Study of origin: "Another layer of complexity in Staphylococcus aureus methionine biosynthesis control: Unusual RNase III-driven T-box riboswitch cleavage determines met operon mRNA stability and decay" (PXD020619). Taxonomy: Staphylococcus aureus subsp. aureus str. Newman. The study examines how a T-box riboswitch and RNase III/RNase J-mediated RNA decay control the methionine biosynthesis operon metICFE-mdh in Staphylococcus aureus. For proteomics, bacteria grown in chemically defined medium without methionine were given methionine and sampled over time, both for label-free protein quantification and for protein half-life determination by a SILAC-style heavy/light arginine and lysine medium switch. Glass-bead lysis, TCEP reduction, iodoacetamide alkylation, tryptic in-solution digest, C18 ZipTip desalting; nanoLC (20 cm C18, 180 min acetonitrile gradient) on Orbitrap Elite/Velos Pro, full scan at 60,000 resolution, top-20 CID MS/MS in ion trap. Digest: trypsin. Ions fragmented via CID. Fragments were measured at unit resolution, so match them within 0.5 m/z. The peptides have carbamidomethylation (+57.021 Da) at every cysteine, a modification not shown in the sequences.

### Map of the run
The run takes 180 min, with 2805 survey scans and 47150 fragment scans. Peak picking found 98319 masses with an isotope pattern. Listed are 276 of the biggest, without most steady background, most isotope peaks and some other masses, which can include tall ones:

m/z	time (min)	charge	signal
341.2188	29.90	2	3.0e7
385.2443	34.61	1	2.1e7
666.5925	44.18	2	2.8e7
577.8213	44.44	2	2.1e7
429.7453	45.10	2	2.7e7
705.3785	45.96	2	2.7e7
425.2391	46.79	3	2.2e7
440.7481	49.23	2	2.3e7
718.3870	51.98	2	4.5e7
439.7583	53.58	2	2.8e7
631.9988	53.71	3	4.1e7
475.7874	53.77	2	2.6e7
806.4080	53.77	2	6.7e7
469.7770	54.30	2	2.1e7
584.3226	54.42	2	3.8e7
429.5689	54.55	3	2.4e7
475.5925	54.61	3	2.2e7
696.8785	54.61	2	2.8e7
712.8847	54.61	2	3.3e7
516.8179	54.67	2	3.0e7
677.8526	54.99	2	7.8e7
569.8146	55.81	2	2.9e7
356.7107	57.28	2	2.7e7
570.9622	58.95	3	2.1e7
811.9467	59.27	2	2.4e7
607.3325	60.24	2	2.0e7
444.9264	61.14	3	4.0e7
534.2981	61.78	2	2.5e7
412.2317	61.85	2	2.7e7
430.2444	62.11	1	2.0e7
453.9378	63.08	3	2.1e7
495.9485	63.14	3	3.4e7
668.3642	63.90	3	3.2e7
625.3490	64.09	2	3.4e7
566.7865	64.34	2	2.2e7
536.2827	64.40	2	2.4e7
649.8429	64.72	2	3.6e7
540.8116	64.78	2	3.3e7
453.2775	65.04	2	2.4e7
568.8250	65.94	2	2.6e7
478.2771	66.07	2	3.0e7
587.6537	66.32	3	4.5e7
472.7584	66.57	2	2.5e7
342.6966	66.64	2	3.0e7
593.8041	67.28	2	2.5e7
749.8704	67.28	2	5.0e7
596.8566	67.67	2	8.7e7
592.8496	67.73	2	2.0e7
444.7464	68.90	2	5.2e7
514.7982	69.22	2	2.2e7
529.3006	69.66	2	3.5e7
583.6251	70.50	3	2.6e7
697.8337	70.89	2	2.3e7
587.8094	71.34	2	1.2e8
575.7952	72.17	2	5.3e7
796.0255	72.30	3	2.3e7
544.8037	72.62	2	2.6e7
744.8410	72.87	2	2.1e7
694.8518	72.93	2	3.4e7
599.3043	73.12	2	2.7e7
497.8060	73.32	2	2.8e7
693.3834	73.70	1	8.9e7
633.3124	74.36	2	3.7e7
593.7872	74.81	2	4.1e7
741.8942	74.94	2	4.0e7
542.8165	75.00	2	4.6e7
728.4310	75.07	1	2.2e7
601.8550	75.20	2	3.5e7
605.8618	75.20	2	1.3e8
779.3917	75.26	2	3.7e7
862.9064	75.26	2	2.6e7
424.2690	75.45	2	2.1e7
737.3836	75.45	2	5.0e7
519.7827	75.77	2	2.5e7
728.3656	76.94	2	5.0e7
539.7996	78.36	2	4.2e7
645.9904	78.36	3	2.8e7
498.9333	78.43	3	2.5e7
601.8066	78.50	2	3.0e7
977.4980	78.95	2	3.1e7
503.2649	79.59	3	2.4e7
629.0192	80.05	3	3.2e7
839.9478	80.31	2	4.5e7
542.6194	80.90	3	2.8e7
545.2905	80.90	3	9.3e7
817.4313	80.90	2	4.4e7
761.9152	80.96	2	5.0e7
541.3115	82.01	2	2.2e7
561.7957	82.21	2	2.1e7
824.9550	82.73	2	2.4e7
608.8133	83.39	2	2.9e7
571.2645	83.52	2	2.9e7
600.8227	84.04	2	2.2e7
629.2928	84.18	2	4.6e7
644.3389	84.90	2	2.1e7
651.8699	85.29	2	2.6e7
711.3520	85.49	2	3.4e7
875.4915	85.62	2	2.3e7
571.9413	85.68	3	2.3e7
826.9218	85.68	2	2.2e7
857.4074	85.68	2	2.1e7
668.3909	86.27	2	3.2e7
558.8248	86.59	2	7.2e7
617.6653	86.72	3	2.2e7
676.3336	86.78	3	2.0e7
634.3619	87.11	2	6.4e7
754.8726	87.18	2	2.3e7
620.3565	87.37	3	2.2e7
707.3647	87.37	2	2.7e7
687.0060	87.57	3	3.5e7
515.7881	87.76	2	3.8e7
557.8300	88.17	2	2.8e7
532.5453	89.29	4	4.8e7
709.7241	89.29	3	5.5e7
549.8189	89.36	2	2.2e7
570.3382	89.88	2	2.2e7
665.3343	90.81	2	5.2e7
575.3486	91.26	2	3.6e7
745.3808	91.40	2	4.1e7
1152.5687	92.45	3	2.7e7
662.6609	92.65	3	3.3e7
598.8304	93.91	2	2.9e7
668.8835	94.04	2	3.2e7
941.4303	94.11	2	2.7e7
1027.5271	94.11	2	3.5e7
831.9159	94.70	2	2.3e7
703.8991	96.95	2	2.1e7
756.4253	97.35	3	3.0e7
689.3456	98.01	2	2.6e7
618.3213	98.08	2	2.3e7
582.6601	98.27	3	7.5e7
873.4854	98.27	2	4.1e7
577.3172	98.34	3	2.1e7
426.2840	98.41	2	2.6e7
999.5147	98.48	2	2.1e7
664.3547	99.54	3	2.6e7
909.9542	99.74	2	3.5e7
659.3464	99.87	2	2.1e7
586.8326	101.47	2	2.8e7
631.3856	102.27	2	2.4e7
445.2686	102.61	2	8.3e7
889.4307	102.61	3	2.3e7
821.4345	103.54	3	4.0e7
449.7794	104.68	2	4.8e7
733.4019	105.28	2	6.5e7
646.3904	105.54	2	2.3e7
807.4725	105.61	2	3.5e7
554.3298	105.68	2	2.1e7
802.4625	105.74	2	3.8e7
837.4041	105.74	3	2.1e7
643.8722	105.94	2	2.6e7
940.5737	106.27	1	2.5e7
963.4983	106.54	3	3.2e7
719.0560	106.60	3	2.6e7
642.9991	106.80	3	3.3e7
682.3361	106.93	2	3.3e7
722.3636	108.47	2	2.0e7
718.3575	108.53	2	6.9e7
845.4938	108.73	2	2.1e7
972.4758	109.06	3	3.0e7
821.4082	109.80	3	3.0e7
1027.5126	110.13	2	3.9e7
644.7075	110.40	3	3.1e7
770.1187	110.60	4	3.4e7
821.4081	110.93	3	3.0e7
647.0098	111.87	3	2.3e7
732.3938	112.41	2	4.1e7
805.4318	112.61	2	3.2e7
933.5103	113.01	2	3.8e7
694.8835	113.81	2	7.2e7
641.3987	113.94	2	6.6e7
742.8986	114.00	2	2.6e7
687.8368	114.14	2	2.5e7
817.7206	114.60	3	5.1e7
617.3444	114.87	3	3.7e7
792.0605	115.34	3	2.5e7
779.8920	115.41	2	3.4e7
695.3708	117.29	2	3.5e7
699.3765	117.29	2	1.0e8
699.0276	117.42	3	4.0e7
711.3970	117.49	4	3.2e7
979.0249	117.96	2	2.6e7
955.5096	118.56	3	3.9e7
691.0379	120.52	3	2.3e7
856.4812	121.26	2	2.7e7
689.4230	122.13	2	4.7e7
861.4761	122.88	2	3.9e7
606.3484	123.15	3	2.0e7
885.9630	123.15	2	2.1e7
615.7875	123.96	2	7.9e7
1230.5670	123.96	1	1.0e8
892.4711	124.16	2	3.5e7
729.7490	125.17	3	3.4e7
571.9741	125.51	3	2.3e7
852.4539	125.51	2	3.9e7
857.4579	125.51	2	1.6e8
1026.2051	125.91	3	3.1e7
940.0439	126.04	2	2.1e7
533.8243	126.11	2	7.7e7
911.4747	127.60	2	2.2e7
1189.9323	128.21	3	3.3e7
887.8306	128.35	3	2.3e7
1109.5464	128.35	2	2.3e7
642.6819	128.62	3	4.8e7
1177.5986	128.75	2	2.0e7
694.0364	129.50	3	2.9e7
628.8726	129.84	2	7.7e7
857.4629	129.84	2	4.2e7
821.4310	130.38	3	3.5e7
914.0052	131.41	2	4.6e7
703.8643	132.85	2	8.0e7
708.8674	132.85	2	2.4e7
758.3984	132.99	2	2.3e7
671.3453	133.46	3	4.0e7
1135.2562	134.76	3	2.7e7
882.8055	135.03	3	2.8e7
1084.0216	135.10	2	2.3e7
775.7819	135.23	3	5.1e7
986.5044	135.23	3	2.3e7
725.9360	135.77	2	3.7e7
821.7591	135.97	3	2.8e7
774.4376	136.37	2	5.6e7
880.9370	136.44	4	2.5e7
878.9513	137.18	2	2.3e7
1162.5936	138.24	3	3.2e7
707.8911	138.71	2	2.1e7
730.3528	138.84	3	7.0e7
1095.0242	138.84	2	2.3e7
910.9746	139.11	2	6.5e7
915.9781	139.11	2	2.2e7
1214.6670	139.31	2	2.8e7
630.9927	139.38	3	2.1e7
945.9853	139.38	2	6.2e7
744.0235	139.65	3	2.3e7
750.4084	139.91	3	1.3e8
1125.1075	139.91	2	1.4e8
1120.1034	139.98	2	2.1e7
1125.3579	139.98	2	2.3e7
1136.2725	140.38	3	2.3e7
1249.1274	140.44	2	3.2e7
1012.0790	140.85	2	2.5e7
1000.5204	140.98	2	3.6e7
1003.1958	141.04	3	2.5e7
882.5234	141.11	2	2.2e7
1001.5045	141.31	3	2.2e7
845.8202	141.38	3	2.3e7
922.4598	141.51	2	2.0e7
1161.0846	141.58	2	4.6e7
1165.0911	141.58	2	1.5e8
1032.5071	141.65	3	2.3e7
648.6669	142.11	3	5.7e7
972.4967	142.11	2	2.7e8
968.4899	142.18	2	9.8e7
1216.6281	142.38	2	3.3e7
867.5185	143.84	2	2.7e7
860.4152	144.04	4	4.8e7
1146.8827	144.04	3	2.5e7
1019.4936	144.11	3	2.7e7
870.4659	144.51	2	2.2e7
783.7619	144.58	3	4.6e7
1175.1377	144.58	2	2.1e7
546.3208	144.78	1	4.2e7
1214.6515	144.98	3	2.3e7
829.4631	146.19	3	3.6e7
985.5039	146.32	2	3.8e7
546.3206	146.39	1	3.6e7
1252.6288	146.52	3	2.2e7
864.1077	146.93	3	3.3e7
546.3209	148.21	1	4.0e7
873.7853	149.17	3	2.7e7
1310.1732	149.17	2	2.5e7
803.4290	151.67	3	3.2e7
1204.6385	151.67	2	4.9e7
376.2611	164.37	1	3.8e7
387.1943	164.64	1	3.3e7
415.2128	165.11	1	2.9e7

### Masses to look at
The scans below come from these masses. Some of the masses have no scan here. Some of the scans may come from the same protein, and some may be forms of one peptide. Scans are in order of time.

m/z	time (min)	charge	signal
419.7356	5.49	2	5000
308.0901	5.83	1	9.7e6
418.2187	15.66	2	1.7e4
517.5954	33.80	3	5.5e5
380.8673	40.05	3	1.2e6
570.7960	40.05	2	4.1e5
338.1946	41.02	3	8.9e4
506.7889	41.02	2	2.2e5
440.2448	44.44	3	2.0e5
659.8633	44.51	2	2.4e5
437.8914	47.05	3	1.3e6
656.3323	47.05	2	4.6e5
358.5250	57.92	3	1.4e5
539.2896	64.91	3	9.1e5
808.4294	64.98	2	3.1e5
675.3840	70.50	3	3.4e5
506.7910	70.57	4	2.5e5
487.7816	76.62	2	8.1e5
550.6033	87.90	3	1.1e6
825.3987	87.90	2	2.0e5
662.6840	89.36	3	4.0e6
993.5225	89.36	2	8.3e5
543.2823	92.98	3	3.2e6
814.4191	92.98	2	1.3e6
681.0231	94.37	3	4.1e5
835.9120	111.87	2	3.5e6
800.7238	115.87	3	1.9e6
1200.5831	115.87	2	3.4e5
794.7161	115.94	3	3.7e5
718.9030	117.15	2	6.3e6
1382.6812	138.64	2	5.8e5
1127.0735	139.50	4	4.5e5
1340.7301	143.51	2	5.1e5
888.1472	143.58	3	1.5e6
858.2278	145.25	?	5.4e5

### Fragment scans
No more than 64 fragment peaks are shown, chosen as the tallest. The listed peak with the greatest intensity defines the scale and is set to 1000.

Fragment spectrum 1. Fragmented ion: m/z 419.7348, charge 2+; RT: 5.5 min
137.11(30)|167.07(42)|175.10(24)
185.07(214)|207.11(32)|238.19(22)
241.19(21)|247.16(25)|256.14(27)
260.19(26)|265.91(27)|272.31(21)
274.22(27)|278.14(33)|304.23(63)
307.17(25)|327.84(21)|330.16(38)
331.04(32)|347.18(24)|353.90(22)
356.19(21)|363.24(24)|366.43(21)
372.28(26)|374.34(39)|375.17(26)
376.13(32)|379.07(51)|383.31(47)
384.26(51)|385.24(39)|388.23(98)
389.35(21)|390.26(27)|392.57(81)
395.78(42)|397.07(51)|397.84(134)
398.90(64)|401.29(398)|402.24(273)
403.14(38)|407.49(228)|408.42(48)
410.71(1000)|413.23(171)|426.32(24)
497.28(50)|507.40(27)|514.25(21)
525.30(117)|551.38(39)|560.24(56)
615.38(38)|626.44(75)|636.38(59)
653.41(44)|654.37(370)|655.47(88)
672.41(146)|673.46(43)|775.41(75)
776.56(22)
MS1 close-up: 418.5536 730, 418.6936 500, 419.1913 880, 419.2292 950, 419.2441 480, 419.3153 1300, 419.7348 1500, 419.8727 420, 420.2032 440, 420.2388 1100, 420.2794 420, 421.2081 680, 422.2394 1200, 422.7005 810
Peaks accounted for: y1-H2O 167.07; y1 185.07; b2-NH3 207.11; b3-H2O 307.17; parent-H2O++ 410.71; y3 413.23; b4 426.32; y4 514.25; b5 525.30; y5 615.38; b6-H2O 636.38; b6 654.37; b6 iso1 655.47; y6 672.41; y6 iso1 673.46
Assignment: R[Label:13C(6)15N(4)]GTTVER[Label:13C(6)15N(4)] - secure
From: Lipid II:glycine glycyltransferase (femX, P0C1Q0)

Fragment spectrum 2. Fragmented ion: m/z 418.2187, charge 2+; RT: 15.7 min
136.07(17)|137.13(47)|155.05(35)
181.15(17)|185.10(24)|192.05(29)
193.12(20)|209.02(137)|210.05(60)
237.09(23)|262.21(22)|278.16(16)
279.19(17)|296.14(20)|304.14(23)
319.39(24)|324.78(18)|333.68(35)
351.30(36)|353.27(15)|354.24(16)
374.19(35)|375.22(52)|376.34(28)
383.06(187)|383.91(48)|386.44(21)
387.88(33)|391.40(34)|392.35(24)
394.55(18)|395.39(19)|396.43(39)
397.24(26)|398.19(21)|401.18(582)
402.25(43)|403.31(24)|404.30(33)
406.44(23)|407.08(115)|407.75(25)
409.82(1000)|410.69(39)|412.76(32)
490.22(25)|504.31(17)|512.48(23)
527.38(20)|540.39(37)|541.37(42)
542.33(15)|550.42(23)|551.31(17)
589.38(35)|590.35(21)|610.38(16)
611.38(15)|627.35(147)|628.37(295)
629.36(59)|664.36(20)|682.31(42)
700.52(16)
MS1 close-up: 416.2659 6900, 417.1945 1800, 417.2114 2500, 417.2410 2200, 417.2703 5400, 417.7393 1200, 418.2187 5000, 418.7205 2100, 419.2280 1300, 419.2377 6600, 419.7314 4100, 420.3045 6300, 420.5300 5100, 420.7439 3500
Peaks accounted for: y1-H2O 137.13; y1 155.05; b2 209.02; b3 296.14; y7++ 383.06; y5 540.39; y6 627.35
Assignment: AHSWGAAK[Label:13C(6)15N(2)] - secure
From: Putative NAD(P)H nitroreductase SAV2523 (SAV2523, Q99RB2)

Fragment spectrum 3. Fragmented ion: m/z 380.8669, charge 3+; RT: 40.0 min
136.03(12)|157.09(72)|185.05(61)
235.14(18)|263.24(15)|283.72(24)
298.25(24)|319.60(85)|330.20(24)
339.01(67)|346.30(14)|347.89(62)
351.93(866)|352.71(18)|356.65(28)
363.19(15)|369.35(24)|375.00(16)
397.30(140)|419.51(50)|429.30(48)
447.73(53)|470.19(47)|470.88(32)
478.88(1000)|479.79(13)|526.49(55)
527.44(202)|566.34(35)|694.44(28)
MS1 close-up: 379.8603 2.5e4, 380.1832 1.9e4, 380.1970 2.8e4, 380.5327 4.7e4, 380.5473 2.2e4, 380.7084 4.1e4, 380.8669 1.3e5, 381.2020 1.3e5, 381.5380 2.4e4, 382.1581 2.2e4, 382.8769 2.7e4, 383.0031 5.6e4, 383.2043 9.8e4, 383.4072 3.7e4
Peaks accounted for: a2 157.09; y4++ 283.72; y2 298.25; y7+++ 319.60; b3-H2O 330.20; y8+++ 351.93; b6++ 356.65; y6++ 397.30; y3 429.30; b8++ or y7++ 478.88; y8++ 527.44; y4 566.34; y5 694.44
Assignment: SPYVQHMLR[Label:13C(6)15N(4)] - secure
From: Putative NAD(P)H nitroreductase SAV2523 (SAV2523, Q99RB2)

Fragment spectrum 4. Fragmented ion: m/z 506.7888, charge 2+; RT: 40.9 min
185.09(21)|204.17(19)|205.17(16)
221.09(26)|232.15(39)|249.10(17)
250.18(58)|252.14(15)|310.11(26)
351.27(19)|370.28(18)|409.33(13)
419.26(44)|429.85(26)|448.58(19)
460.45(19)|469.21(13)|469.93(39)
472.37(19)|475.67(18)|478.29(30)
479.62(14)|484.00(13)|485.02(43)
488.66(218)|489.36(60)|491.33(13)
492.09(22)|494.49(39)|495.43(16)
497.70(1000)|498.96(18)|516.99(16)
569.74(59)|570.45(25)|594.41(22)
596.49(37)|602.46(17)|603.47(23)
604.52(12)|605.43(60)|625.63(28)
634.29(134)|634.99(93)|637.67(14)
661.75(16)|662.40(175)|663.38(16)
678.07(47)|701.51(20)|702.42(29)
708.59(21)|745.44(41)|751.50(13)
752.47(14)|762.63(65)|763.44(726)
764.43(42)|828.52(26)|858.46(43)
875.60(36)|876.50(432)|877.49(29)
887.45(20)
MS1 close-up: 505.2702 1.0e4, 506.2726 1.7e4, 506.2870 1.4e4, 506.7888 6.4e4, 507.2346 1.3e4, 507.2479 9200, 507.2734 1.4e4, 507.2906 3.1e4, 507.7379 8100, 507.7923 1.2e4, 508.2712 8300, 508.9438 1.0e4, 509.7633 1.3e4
Peaks accounted for: y1 185.09; b2-H2O 232.15; b2 250.18; y3 419.26; parent-H2O++ 497.70; b5 594.41; y4 605.43; y5 662.40; y5 iso1 663.38; y6-H2O 745.44; y6 763.44; y6 iso1 764.43; b7 828.52; y7-H2O 858.46; y7 876.50; y7 iso1 877.49
Assignment: K[Label:13C(6)15N(2)]LTGWYAR[Label:13C(6)15N(4)] - secure
From: Lipid II:glycine glycyltransferase (femX, P0C1Q0)

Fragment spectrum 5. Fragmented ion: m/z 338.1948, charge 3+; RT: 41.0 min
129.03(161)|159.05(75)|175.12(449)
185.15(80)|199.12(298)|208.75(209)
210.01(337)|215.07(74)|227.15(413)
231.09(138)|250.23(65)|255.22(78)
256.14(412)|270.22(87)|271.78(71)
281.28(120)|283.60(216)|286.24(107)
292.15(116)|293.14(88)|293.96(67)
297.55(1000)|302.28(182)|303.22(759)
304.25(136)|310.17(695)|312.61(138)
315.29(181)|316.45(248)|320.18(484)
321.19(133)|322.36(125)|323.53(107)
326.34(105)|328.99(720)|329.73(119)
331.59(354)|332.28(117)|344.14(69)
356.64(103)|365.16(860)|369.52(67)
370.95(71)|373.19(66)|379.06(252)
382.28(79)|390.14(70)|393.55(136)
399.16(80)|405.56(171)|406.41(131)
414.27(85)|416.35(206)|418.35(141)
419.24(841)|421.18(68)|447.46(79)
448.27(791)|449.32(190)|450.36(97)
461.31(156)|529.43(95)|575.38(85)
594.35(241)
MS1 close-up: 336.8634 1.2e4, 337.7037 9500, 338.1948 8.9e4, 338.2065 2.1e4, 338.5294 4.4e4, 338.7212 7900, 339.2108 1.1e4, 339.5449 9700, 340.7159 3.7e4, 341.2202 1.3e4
Same neutral mass as scan 4, at another charge and at about the same time. Shared peaks include that scan's b2, b5, y1 and y3.
Peaks accounted for: imm. W 159.05; y1 185.15; b2 250.23; y2 256.14; b5++ 297.55; y4++ 303.22; y5++ 331.59; y6-H2O++ 373.19; y6++ 382.28; y3 419.24; b5 594.35
Assignment: K[Label:13C(6)15N(2)]LTGWYAR[Label:13C(6)15N(4)] - secure
From: Lipid II:glycine glycyltransferase (femX, P0C1Q0)

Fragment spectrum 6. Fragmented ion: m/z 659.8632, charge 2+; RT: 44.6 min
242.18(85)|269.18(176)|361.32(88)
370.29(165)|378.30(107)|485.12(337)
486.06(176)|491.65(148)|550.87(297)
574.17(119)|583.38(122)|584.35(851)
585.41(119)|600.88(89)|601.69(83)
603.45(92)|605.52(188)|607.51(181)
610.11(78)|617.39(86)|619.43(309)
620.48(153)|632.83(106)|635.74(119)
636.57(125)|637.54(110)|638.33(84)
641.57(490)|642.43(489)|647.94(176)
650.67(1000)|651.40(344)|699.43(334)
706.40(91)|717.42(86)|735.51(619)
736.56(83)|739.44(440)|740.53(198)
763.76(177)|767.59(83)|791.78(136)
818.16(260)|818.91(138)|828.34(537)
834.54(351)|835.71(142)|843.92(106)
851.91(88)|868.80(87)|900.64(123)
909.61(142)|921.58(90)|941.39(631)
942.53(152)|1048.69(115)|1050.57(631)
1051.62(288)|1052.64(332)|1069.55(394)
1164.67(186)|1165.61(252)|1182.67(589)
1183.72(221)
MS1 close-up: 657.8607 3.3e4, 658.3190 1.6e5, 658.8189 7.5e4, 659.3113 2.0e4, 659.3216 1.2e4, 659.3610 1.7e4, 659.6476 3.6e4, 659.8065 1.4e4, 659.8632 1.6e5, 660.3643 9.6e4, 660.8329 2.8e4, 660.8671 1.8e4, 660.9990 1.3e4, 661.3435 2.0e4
Peaks accounted for: y2 269.18; b3-NH3 361.32; b3 378.30; y4 485.12; y5 584.35; y5 iso1 585.41; b5-NH3 603.45; parent-H2O++ 650.67; y6 699.43; b6-H2O 717.42; b6 735.51; b6 iso1 736.56; y7 828.34; b7 834.54; b7 iso1 835.71; b8 921.58; y8 941.39; y8 iso1 942.53; b9 1050.57; b9 iso1 1051.62; y9 1069.55; b10 1164.67; y10-NH3 1165.61; y10 1182.67; y10 iso1 1183.72
Assignment: K[Label:13C(6)15N(2)]LQLEDVSENK[Label:13C(6)15N(2)] - secure
From: Beta sliding clamp (dnaN, P0A024)

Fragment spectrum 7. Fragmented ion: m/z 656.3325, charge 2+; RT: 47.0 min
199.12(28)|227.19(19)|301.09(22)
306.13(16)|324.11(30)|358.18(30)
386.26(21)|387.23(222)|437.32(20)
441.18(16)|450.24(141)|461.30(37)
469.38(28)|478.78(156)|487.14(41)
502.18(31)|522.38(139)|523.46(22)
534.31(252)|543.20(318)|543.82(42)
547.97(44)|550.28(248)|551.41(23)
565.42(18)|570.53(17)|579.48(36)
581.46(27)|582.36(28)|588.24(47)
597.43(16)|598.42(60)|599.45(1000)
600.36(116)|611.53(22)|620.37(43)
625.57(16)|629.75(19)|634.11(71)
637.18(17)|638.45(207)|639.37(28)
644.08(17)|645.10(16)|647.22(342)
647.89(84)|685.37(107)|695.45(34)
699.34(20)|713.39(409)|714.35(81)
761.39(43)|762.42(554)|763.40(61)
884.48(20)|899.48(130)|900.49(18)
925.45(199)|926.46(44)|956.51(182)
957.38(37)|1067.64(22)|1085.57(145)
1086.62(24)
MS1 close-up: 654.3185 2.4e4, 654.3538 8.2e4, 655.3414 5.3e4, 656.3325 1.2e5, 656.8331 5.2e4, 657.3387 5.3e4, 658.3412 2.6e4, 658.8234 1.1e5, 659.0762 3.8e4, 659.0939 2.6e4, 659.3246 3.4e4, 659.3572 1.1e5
Peaks accounted for: b2 227.19; y3 387.23; y7++ 450.24; y8++ 478.78; y4 502.18; a5 522.38; y9-H2O++ 534.31; y9++ 543.20; b5 550.28; b5 iso1 551.41; y5-H2O 581.46; y5-NH3 582.36; y5 599.45; y5 iso1 600.36; parent-H2O++ 647.22; a6 685.37; b6-H2O 695.45; b6 713.39; b6 iso1 714.35; y6 762.42; y6 iso1 763.40; y7 899.48; y7 iso1 900.49; b8 925.45; b8 iso1 926.46; y8 956.51; y8 iso1 957.38; y9-H2O 1067.64; y9 1085.57; y9 iso1 1086.62
Assignment: LLEGHYPDTTR[Label:13C(6)15N(4)] - secure
From: Beta sliding clamp (dnaN, P0A024)

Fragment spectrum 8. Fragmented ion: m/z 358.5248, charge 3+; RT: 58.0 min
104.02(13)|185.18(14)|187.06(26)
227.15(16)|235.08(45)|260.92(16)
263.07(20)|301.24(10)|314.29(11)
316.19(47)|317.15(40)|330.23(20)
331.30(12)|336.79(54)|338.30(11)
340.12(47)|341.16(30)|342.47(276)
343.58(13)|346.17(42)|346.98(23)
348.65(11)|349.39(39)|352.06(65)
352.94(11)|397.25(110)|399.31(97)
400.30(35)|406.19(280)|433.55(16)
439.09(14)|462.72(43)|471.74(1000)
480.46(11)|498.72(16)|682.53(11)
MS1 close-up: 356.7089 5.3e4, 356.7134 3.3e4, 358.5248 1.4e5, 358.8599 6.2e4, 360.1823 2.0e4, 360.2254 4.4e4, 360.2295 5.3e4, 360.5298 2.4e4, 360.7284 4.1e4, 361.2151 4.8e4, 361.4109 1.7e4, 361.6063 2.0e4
Peaks accounted for: a2 235.08; b2 263.07; y6-H2O++ 397.25; y6++ 406.19; y7-H2O++ 462.72; y7++ 471.74
Assignment: MMEFTIK[Label:13C(6)15N(2)]R[Label:13C(6)15N(4)] - probable
From: Beta sliding clamp (dnaN, P0A024)

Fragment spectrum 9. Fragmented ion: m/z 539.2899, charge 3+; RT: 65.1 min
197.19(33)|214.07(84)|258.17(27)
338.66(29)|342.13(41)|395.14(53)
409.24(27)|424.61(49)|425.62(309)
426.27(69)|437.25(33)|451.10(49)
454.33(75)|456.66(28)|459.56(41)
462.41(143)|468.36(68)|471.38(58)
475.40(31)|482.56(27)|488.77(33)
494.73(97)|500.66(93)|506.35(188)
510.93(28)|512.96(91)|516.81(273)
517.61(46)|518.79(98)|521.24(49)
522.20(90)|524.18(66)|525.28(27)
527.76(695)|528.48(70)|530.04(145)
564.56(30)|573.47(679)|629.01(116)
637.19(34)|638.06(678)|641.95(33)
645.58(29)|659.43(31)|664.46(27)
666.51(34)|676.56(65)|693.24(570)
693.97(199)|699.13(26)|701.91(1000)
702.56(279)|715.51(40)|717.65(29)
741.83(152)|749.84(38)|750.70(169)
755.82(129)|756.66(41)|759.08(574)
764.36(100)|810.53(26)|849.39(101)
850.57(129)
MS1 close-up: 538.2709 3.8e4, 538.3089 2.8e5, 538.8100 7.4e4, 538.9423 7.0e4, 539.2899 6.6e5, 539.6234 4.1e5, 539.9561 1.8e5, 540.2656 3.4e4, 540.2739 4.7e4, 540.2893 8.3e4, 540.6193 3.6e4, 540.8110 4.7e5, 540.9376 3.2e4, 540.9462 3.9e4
Peaks accounted for: b2 214.07; b3 342.13; y11+++ 425.62; y13+++ 506.35; y9++ 516.81; y5-NH3 522.20; y10++ 573.47; y11-H2O++ 629.01; y11++ 638.06; y12++ 701.91; y13++ 759.08
Assignment: VNQELNELHAEIAK[Label:13C(6)15N(2)] - secure
From: Lipid II:glycine glycyltransferase (femX, P0C1Q0)

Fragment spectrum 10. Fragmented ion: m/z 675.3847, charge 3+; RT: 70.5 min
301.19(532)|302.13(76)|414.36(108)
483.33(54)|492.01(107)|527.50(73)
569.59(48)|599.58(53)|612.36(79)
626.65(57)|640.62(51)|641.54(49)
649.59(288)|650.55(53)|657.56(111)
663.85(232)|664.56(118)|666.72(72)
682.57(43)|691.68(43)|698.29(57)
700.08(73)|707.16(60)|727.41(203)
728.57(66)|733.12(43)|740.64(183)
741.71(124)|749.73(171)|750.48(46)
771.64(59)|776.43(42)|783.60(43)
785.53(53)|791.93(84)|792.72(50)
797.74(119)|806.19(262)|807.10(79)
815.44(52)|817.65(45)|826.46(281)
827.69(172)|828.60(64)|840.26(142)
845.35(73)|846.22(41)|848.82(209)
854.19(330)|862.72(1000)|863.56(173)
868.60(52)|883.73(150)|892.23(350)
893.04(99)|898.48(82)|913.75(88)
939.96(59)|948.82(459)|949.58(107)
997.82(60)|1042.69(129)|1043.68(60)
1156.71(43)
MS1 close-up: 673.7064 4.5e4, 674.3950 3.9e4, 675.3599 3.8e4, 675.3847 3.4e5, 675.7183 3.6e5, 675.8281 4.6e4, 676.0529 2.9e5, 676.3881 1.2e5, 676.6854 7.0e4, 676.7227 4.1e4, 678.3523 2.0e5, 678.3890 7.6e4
Peaks accounted for: y3 301.19; y4 414.36; b4 483.33; y9++ 492.01; y5 527.50; b5 612.36; y12++ 649.59; b12++ 700.08; y13++ 707.16; b6 727.41; b6 iso1 728.57; y7 or b13-H2O++ 740.64; b13++ 749.73; y14++ 771.64; b14++ 806.19; b7 826.46; b15++ 862.72; y8 868.60; y16++ 892.23; y17++ 948.82; b9 1042.69; b9 iso1 1043.68; b10 1156.71
Assignment: KLQLEDVSENKNVIIPGK - secure
From: Beta sliding clamp (dnaN, P0A024)

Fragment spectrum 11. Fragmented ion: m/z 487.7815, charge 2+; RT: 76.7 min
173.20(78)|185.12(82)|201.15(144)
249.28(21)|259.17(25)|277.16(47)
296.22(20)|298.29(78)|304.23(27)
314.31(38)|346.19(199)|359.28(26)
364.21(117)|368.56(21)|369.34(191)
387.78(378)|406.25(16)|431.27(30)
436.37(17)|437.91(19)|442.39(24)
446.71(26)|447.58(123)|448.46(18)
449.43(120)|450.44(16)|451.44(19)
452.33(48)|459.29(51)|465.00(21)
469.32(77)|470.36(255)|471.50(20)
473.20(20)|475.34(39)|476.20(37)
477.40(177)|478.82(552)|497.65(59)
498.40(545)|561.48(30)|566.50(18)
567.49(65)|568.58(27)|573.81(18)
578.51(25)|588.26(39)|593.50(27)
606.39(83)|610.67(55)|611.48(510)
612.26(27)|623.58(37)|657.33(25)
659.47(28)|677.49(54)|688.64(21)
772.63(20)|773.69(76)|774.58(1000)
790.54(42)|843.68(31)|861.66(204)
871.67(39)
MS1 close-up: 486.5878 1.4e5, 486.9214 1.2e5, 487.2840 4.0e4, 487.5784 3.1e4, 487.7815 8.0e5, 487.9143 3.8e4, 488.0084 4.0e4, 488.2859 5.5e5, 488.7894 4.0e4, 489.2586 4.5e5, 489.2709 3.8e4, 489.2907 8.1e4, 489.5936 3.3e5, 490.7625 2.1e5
Peaks accounted for: a2 173.20; y1 185.12; b2 201.15; y2 298.29; b3-H2O 346.19; b3 364.21; y3 369.34; y6++ 387.78; a4 449.43; b4-H2O 459.29; b4 477.40; parent-H2O++ 478.82; y4 498.40; y5-H2O 593.50; b5 606.39; y5 611.48; b6-H2O 659.47; b6 677.49; y6 774.58; b7 790.54; y7 861.66
Assignment: LSYLEAIR[Label:13C(6)15N(4)] - secure
From: Pyruvate dehydrogenase E1 component subunit beta (NWMN_1422, A0A0H3KGN6)

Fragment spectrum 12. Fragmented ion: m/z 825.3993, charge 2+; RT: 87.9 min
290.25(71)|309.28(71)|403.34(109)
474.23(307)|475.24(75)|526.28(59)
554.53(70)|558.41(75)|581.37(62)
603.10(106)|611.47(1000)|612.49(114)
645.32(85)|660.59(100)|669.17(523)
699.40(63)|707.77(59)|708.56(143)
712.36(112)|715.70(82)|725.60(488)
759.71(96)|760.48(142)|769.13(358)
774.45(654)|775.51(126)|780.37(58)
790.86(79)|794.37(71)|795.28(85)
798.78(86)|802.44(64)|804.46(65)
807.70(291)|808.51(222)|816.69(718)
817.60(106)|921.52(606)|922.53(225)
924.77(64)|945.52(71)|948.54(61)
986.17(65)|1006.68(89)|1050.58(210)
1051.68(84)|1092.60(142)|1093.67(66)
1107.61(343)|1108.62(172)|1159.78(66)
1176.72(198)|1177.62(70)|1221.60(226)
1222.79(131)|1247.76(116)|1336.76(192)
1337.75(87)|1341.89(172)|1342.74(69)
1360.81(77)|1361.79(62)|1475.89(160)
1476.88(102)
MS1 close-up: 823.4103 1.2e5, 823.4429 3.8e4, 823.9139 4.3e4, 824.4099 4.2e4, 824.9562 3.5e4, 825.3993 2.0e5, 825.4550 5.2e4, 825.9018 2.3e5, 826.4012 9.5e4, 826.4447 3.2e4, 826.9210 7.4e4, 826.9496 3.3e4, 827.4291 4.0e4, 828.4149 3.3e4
Peaks accounted for: y2 290.25; y3 403.34; y4 474.23; y4 iso1 475.24; b5-NH3 526.28; y9++ 554.53; y5 611.47; y5 iso1 612.49; y11++ 669.17; b7-NH3 712.36; y12++ 725.60; y13++ 769.13; y6 774.45; y6 iso1 775.51; parent-H2O++ 816.69; y7 921.52; y7 iso1 922.53; y8 1050.58; y8 iso1 1051.68; y9 1107.61; y9 iso1 1108.62; b10-NH3 1159.78; b10 1176.72; b10 iso1 1177.62; y10 1221.60; y10 iso1 1222.79; b11 1247.76; y11 1336.76; y11 iso1 1337.75; b12 1360.81; b12 iso1 1361.79; b13 1475.89; b13 iso1 1476.88
Assignment: LSIDNGEFYHAIDR - secure
From: Beta sliding clamp (dnaN, P0A024)

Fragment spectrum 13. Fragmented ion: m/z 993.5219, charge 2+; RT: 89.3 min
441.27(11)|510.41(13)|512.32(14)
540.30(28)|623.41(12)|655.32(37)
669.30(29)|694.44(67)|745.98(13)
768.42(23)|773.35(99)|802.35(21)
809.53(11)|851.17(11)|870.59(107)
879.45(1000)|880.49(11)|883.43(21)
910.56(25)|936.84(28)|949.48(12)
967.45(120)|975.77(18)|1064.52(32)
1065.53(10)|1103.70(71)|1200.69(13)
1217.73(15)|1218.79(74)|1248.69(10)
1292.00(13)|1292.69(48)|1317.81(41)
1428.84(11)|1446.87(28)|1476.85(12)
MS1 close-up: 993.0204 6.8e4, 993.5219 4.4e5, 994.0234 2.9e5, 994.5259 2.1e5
Peaks accounted for: b4 441.27; y4 510.41; b5 540.30; y5 623.41; b6 669.30; y6 694.44; b7 768.42; y14++ 773.35; y7 809.53; y16-H2O++ 870.59; y16++ 879.45; b8 883.43; y8 910.56; y9 967.45; y10 1103.70; y11-H2O 1200.69; y11 1218.79; b12 1292.69; y12 1317.81; y13-H2O 1428.84; y13 1446.87; b14 1476.85
Assignment: IDPDVEVDK[Label:13C(6)15N(2)]GTDALQNLK[Label:13C(6)15N(2)] - secure
From: Lipid II:glycine glycyltransferase (femX, P0C1Q0)

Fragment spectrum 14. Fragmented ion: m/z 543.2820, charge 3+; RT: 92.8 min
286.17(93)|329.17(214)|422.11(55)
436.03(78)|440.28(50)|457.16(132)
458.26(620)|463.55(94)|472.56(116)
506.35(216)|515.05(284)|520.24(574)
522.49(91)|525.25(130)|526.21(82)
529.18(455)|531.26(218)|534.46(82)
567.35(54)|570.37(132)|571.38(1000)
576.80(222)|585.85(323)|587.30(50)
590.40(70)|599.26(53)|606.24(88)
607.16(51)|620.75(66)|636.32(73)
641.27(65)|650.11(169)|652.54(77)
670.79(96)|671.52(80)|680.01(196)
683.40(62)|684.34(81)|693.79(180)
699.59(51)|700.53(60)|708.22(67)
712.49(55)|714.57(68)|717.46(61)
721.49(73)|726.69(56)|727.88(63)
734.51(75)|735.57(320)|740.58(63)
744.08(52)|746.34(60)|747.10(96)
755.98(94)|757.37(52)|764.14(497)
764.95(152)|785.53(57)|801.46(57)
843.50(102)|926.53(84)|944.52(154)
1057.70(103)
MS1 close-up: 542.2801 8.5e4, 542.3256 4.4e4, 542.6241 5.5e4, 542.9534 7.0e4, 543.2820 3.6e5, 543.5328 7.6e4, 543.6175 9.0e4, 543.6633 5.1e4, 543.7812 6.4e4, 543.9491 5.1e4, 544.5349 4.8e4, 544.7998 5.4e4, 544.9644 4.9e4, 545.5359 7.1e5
Peaks accounted for: y5++ 286.17; y3 329.17; y4-H2O 440.28; y4 458.26; b9-H2O++ 520.24; y9-H2O++ 522.49; b9++ 529.18; y9++ 531.26; b5 567.35; y5 571.38; b10++ 585.85; y6 684.34; b12++ 693.79; b6 714.57; y12++ 721.49; y13-H2O++ 755.98; y7 785.53; b7 843.50; b8-H2O 926.53; b8 944.52; b9 1057.70
Assignment: VSK[Label:13C(6)15N(2)]EDFETILESGR[Label:13C(6)15N(4)] - secure
From: Putative NAD(P)H nitroreductase SAV2523 (SAV2523, Q99RB2)

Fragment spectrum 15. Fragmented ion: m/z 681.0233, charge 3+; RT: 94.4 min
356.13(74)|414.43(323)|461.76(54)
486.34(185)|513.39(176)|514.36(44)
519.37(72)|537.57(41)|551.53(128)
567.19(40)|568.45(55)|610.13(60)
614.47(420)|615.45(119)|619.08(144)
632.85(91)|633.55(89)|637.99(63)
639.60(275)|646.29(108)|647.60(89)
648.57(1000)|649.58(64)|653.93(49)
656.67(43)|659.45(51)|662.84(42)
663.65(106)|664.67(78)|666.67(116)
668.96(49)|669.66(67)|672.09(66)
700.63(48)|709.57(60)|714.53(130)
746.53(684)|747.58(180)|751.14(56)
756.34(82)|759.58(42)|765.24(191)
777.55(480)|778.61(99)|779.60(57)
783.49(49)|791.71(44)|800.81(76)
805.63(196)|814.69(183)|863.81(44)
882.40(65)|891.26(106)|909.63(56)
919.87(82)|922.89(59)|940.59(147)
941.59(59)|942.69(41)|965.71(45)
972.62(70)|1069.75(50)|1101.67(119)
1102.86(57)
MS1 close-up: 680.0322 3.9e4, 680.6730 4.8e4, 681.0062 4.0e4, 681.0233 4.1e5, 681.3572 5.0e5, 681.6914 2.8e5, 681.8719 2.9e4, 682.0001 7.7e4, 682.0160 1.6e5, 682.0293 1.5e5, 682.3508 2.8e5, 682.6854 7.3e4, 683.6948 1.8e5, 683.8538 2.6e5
Peaks accounted for: y4 414.43; y5 513.39; y5 iso1 514.36; b9++ 551.53; y6 614.47; y6 iso1 615.45; b10++ 632.85; y11-H2O++ 639.60; y11++ 648.57; b11++ 714.53; b6 746.53; b6 iso1 747.58; y7-H2O 759.58; b12++ 765.24; y7 777.55; y7 iso1 778.61; b13-H2O++ 805.63; b13++ 814.69; y15++ 891.26; b15++ 919.87; y8 940.59; y8 iso1 941.59; b8 972.62; y9 1069.75; b9 1101.67; b9 iso1 1102.86
Assignment: FLKEEVPEEYYTVPLGK - secure
From: Pyruvate dehydrogenase E1 component subunit beta (NWMN_1422, A0A0H3KGN6)

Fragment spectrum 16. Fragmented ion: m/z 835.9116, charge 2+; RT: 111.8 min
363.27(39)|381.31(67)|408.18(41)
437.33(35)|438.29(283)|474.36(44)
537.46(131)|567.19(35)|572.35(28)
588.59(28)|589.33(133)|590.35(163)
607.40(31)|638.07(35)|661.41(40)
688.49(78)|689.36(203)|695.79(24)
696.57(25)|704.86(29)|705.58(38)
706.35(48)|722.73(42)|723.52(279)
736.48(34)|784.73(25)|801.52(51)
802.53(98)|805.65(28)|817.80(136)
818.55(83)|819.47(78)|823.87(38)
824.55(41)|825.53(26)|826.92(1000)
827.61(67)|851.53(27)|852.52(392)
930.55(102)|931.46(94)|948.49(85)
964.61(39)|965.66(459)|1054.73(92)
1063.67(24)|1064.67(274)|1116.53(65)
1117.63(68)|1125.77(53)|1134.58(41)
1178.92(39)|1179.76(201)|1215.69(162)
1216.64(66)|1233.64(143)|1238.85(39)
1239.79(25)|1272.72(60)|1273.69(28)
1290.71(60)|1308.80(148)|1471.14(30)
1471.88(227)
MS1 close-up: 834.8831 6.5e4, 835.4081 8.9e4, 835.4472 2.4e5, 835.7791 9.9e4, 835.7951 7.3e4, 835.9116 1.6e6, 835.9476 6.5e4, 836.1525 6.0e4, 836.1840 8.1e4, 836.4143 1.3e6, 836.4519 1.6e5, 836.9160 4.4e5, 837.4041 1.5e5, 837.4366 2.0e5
Peaks accounted for: y3 381.31; y4 438.29; y5 537.46; b5-H2O 589.33; b5-NH3 590.35; b5 607.40; b6-H2O 688.49; b6-NH3 689.36; y6-H2O 705.58; b6 706.35; y6 723.52; y12++ 736.48; b7-H2O 801.52; b7-NH3 802.53; b7 819.47; parent-H2O++ 826.92; y7 852.52; b8-H2O 930.55; b8 948.49; y8 965.66; y9 1064.67; b9-H2O 1116.53; b9-NH3 1117.63; b9 1134.58; y10 1179.76; b10-H2O 1215.69; b10 1233.64; b11-H2O 1272.72; y11 1308.80; y12 1471.88
Assignment: QAYEDVIEWVGPK[Label:13C(6)15N(2)]E - secure
From: Putative NAD(P)H nitroreductase SAV2523 (SAV2523, Q99RB2)

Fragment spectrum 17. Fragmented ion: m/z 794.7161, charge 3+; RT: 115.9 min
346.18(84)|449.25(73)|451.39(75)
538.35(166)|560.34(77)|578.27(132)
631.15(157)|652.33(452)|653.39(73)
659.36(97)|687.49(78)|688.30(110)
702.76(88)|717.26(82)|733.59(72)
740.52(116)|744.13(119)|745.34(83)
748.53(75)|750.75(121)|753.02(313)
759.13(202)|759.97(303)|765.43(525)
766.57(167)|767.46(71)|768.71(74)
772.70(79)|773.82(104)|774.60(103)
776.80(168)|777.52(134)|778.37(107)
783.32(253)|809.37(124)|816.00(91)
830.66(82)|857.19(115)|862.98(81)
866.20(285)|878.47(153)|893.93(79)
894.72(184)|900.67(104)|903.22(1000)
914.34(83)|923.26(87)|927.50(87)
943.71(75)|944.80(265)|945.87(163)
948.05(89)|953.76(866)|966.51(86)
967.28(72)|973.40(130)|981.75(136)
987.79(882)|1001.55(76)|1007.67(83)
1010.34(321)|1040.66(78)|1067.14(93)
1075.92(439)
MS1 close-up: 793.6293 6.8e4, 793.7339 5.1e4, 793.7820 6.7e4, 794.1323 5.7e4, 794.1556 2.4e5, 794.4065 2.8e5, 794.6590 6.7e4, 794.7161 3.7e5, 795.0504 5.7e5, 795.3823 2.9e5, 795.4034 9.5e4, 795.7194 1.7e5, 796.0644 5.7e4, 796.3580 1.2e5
Peaks accounted for: b3-H2O 346.18; a4 449.25; y3 451.39; y4 538.35; b5-H2O 560.34; b5 578.27; b11++ 631.15; y5 652.33; y5 iso1 653.39; b12++ 688.30; y12++ 740.52; b13++ 753.02; y6 765.43; y6 iso1 766.57; b14++ 809.37; b15++ 866.20; y7 878.47; y15-H2O++ 893.93; y15++ 903.22; b16++ 923.26; y16++ 953.76; b17++ 966.51; y8 1007.67; y17++ 1010.34; y18++ 1075.92
Assignment: MTMITPIDKNDDELLNSFER - secure
From: Lipid II:glycine glycyltransferase (femX, P0C1Q0)

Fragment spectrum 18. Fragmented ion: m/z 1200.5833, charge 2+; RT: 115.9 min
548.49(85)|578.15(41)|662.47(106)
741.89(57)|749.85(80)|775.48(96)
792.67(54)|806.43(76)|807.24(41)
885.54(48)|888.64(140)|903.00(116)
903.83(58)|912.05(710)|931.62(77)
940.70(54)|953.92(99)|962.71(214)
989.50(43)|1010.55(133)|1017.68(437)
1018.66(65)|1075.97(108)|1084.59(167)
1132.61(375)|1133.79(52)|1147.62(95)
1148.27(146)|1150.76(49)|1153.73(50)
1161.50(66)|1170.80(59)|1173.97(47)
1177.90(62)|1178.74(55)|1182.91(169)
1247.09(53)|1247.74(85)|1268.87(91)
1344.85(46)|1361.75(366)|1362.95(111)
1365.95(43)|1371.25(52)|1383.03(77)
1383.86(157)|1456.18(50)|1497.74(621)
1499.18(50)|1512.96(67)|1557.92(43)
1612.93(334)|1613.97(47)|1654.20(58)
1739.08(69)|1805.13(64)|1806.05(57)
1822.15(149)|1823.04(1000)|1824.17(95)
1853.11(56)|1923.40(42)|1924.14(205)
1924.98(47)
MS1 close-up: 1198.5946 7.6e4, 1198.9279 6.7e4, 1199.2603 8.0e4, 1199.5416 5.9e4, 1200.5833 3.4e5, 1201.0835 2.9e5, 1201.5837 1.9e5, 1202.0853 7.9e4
Relative to scan 17, the neutral mass is about 18.03 Da heavier. Moved by the same mass, divided by the ion's charge: scan 17's y15++ to 912.05, y16++ to 962.71, y18++ to 1084.59.
Peaks accounted for: y4 548.49; y5 662.47; y6 775.48; b8-H2O 885.54; y7 888.64; y15-H2O++ 903.00; y15++ 912.05; y16++ 962.71; y8 1017.68; y8 iso1 1018.66; y18-H2O++ 1075.97; y18++ 1084.59; y9 1132.61; y9 iso1 1133.79; b10 1153.73; y10 1247.74; b11 1268.87; y11-NH3 1344.85; y11 1361.75; b12-H2O 1365.95; b12 1383.86; y12 1497.74; b13 1512.96; y13 1612.93; y13 iso1 1613.97; b15 1739.08; y15-H2O 1805.13; y15 1823.04; y15 iso1 1824.17; b16 1853.11; y16 1924.14; y16 iso1 1924.98
Assignment: MTMITPIDK[Label:13C(6)15N(2)]NDDELLNSFER[Label:13C(6)15N(4)] - secure
From: Lipid II:glycine glycyltransferase (femX, P0C1Q0)

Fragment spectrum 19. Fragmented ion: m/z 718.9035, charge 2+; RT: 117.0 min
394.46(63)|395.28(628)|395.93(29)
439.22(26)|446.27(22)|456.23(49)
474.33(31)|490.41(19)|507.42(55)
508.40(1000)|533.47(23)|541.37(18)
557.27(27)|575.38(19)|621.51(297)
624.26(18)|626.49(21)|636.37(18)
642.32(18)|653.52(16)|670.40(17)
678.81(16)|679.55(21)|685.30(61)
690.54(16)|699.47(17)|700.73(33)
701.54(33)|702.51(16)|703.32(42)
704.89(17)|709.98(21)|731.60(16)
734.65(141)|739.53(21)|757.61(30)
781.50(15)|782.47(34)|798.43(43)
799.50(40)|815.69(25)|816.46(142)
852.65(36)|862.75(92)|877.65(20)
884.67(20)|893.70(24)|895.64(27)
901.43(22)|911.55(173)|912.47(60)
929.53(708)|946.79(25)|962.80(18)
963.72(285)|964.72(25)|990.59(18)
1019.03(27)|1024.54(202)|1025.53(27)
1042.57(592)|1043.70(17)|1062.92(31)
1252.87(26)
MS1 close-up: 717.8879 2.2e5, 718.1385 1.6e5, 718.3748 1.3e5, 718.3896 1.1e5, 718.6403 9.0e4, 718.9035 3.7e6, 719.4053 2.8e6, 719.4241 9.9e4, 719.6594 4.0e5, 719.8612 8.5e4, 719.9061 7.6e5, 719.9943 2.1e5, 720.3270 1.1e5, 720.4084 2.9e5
Peaks accounted for: y3 395.28; a5 446.27; b5-H2O 456.23; b5 474.33; y4 508.40; b6-H2O 557.27; y5 621.51; b7-H2O 685.30; b7 703.32; parent-H2O++ 709.98; y6 734.65; b8-H2O 798.43; b8 816.46; y7 862.75; b9-H2O 911.55; b9 929.53; y8 963.72; y8 iso1 964.72; b10-H2O 1024.54; b10 1042.57; b10 iso1 1043.70; b12 1252.87
Assignment: GDDSVTQLILPIR[Label:13C(6)15N(4)] - secure
From: Beta sliding clamp (dnaN, P0A024)

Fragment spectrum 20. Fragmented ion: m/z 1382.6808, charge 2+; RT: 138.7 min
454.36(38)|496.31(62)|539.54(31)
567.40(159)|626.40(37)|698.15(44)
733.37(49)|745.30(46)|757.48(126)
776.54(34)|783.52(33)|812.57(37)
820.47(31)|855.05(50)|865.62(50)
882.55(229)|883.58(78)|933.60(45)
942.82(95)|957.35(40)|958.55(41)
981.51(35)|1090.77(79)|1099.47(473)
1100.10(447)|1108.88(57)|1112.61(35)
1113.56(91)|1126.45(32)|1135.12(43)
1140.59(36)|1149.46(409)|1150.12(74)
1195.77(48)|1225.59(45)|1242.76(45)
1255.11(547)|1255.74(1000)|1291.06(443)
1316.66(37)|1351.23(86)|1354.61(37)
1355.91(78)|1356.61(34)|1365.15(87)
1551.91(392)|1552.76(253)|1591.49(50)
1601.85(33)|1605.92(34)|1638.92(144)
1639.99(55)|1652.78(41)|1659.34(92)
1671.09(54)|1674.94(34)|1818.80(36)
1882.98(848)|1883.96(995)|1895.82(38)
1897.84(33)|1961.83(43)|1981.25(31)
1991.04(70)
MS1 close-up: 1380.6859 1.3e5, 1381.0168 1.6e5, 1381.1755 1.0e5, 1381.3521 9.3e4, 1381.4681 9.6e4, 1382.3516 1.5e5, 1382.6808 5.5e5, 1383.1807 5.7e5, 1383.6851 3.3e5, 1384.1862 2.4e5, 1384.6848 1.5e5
Peaks accounted for: a6 539.54; b6 567.40; y5 626.40; b8-H2O 733.37; y6 757.48; y13++ 776.54; b9 882.55; b9 iso1 883.58; y8-H2O 981.51; y19++ 1099.47; y9 1113.56; y20++ 1149.46; b12-H2O 1195.77; y10-NH3 1225.59; y10 1242.76; y22++ 1255.11; y23++ 1291.06; y11 1355.91; y13 1551.91; y13 iso1 1552.76; y14 1638.92; y14 iso1 1639.99; y16 1882.98; y16 iso1 1883.96; b19-NH3 1991.04
Assignment: LAAPDVPSMPFSPVLENEIMMNPEK[Label:13C(6)15N(2)] - secure
From: Pyruvate dehydrogenase E1 component subunit beta (NWMN_1422, A0A0H3KGN6)

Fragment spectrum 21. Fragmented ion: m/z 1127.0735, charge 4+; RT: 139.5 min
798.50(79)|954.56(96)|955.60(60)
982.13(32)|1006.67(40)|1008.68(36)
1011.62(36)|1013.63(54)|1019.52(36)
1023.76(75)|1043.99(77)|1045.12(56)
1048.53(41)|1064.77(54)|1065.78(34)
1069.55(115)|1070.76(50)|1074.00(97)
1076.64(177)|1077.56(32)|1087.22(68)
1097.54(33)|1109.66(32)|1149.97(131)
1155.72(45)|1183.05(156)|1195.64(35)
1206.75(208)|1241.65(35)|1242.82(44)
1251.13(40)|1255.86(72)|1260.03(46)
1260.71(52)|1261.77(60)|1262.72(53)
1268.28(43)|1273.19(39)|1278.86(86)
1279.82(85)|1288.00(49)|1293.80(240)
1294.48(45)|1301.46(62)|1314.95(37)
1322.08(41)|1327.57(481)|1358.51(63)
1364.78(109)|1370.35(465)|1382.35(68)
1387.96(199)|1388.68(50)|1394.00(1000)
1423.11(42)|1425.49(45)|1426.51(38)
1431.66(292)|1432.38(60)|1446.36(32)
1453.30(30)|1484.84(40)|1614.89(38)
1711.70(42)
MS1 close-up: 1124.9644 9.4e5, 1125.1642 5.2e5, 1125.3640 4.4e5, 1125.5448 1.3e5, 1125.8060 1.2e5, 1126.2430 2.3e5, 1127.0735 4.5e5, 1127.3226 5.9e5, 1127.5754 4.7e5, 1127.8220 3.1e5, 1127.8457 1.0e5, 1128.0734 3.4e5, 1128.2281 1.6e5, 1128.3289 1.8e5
Peaks accounted for: b18-H2O++ 954.56; y30+++ 1149.97; y31+++ 1183.05; y32+++ 1206.75; y34+++ 1293.80; y35+++ 1327.57; y36+++ 1370.35; y24++ 1388.68; y37+++ 1394.00; y38+++ 1431.66
Assignment: NVIAQTNFAVSTSETR[Label:13C(6)15N(4)]PVLTGVNWLIQENELICTATDSHR[Label:13C(6)15N(4)] - probable
From: Beta sliding clamp (dnaN, P0A024)

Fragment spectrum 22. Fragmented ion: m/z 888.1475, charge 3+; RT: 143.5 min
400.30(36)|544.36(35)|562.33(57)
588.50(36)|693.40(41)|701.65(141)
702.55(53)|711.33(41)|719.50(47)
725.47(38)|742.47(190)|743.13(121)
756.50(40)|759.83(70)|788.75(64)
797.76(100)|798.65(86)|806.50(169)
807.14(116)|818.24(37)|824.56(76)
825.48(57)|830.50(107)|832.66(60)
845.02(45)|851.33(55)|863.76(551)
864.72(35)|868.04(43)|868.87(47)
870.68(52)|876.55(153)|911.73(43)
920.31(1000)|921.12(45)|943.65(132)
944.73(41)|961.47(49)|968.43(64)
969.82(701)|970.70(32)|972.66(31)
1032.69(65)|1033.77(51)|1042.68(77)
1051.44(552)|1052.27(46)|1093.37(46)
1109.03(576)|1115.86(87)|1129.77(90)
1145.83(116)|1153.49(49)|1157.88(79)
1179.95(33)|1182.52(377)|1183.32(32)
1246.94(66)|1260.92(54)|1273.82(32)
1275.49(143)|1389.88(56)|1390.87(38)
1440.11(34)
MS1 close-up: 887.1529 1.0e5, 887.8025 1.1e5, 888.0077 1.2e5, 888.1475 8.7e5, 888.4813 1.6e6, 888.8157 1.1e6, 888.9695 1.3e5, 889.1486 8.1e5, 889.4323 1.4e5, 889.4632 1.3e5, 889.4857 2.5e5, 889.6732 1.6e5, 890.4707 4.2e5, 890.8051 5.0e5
Peaks accounted for: y3 400.30; b5 562.33; b6 725.47; y12++ 742.47; y6 756.50; y13++ or b7-H2O 806.50; b7 824.56; y14++ 863.76; y15++ 920.31; y16++ 969.82; b9 or y17++ 1051.44; y18++ 1109.03; y19++ 1182.52; y20++ 1246.94; y10 1273.82; y21++ 1275.49; b12 1389.88; b12 iso1 1390.87
Assignment: IGEFDYVLNQPLYQLIEQVKPR - secure
From: a variant or close relative of Lipid II:glycine glycyltransferase (femX, P0C1Q0)

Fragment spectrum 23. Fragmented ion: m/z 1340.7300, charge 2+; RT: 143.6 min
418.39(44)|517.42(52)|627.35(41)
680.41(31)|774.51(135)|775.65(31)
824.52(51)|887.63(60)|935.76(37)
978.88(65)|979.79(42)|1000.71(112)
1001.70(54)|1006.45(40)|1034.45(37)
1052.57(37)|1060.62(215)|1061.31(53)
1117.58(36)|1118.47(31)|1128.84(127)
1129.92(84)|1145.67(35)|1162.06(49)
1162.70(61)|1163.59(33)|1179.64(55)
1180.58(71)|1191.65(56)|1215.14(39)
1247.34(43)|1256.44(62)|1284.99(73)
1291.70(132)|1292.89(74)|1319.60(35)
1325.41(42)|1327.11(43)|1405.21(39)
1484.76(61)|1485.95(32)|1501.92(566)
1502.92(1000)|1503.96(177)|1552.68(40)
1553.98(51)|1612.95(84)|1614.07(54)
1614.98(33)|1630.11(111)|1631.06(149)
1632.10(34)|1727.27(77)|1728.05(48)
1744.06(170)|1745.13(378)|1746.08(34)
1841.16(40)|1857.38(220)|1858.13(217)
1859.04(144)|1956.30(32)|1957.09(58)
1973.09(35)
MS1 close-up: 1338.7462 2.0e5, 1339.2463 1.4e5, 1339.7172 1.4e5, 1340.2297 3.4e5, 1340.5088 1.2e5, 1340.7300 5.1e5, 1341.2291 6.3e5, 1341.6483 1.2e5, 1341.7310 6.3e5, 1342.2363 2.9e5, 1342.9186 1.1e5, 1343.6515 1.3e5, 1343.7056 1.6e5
Against scan 22, the neutral mass is about 18.02 Da heavier. The peaks in common include scan 22's b7. Moved by the same mass, divided by the ion's charge: scan 22's y3 to 418.39, y6 to 774.51, y10 to 1291.70, y16++ to 978.88.
Peaks accounted for: y3 418.39; y4 517.42; y5-H2O 627.35; y6 774.51; y6 iso1 775.65; b7 824.52; y7 887.63; y16++ 978.88; y8 1000.71; y8 iso1 1001.70; b9-NH3 1034.45; y9 1128.84; y9 iso1 1129.92; b10-NH3 1162.70; b10-NH3 iso1 1163.59; b10 1179.64; y10 1291.70; y10 iso1 1292.89; y12 1501.92; b13 1552.68; y13-NH3 1612.95; y13-NH3 iso1 1614.07; y13 1630.11; y14 1744.06; y15 1857.38; y16 1956.30
Assignment: IGEFDYVLNQPLYQLIEQVK[Label:13C(6)15N(2)]PR[Label:13C(6)15N(4)] - secure
From: a variant or close relative of Lipid II:glycine glycyltransferase (femX, P0C1Q0)

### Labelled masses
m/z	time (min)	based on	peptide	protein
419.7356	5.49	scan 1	R[Label:13C(6)15N(4)]GTTVER[Label:13C(6)15N(4)]	femX
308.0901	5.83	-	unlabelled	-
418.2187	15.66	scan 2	AHSWGAAK[Label:13C(6)15N(2)]	SAV2523
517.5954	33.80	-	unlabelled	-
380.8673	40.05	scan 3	SPYVQHMLR[Label:13C(6)15N(4)]	SAV2523
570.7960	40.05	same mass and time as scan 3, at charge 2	SPYVQHMLR[Label:13C(6)15N(4)]	SAV2523
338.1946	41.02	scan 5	K[Label:13C(6)15N(2)]LTGWYAR[Label:13C(6)15N(4)]	femX
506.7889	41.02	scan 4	K[Label:13C(6)15N(2)]LTGWYAR[Label:13C(6)15N(4)]	femX
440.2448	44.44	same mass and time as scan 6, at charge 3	K[Label:13C(6)15N(2)]LQLEDVSENK[Label:13C(6)15N(2)]	dnaN
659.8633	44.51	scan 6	K[Label:13C(6)15N(2)]LQLEDVSENK[Label:13C(6)15N(2)]	dnaN
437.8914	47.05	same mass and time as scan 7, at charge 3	LLEGHYPDTTR[Label:13C(6)15N(4)]	dnaN
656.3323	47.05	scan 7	LLEGHYPDTTR[Label:13C(6)15N(4)]	dnaN
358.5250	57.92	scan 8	MMEFTIK[Label:13C(6)15N(2)]R[Label:13C(6)15N(4)]	dnaN
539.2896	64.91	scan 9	VNQELNELHAEIAK[Label:13C(6)15N(2)]	femX
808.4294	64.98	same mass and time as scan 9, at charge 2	VNQELNELHAEIAK[Label:13C(6)15N(2)]	femX
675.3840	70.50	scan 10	KLQLEDVSENKNVIIPGK	dnaN
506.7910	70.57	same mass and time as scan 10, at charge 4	KLQLEDVSENKNVIIPGK	dnaN
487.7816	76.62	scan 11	LSYLEAIR[Label:13C(6)15N(4)]	Pyruvate dehydrogenase E1 component subunit beta (A0A0H3KGN6)
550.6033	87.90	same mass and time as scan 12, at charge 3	LSIDNGEFYHAIDR	dnaN
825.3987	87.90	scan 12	LSIDNGEFYHAIDR	dnaN
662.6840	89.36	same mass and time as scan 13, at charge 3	IDPDVEVDK[Label:13C(6)15N(2)]GTDALQNLK[Label:13C(6)15N(2)]	femX
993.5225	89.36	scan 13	IDPDVEVDK[Label:13C(6)15N(2)]GTDALQNLK[Label:13C(6)15N(2)]	femX
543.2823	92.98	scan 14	VSK[Label:13C(6)15N(2)]EDFETILESGR[Label:13C(6)15N(4)]	SAV2523
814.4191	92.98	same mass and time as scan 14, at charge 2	VSK[Label:13C(6)15N(2)]EDFETILESGR[Label:13C(6)15N(4)]	SAV2523
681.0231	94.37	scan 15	FLKEEVPEEYYTVPLGK	Pyruvate dehydrogenase E1 component subunit beta (A0A0H3KGN6)
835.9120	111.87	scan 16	QAYEDVIEWVGPK[Label:13C(6)15N(2)]E	SAV2523
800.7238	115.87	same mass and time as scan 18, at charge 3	MTMITPIDK[Label:13C(6)15N(2)]NDDELLNSFER[Label:13C(6)15N(4)]	femX
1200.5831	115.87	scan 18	MTMITPIDK[Label:13C(6)15N(2)]NDDELLNSFER[Label:13C(6)15N(4)]	femX
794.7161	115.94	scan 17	MTMITPIDKNDDELLNSFER	femX
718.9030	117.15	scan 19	GDDSVTQLILPIR[Label:13C(6)15N(4)]	dnaN
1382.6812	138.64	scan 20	LAAPDVPSMPFSPVLENEIMMNPEK[Label:13C(6)15N(2)]	Pyruvate dehydrogenase E1 component subunit beta (A0A0H3KGN6)
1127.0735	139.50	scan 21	NVIAQTNFAVSTSETR[Label:13C(6)15N(4)]PVLTGVNWLIQENELICTATDSHR[Label:13C(6)15N(4)]	dnaN
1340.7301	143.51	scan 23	IGEFDYVLNQPLYQLIEQVK[Label:13C(6)15N(2)]PR[Label:13C(6)15N(4)]	a variant or close relative of femX
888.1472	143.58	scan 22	IGEFDYVLNQPLYQLIEQVKPR	a variant or close relative of femX
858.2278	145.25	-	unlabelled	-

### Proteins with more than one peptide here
- Scans 1, 4, 5, 9, 13, 17, 18, 22 and 23: 6 peptides of Lipid II:glycine glycyltransferase (femX, P0C1Q0) or of its close relatives.
- Scans 2, 3, 14 and 16: 4 peptides of Putative NAD(P)H nitroreductase SAV2523 (SAV2523, Q99RB2). These scans cover residues 27-40, 67-74, 95-103 and 210-223 of its 223 residues.
- Scans 6, 7, 8, 10, 12, 19 and 21: 7 peptides of Beta sliding clamp (dnaN, P0A024). These scans cover residues 1-8, 145-184, 189-206, 244-254, 264-277 and 363-375 of its 377 residues.
- Scans 11, 15 and 20: 3 peptides of Pyruvate dehydrogenase E1 component subunit beta (NWMN_1422, A0A0H3KGN6). These scans cover residues 4-11, 179-195 and 292-316 of its 327 residues.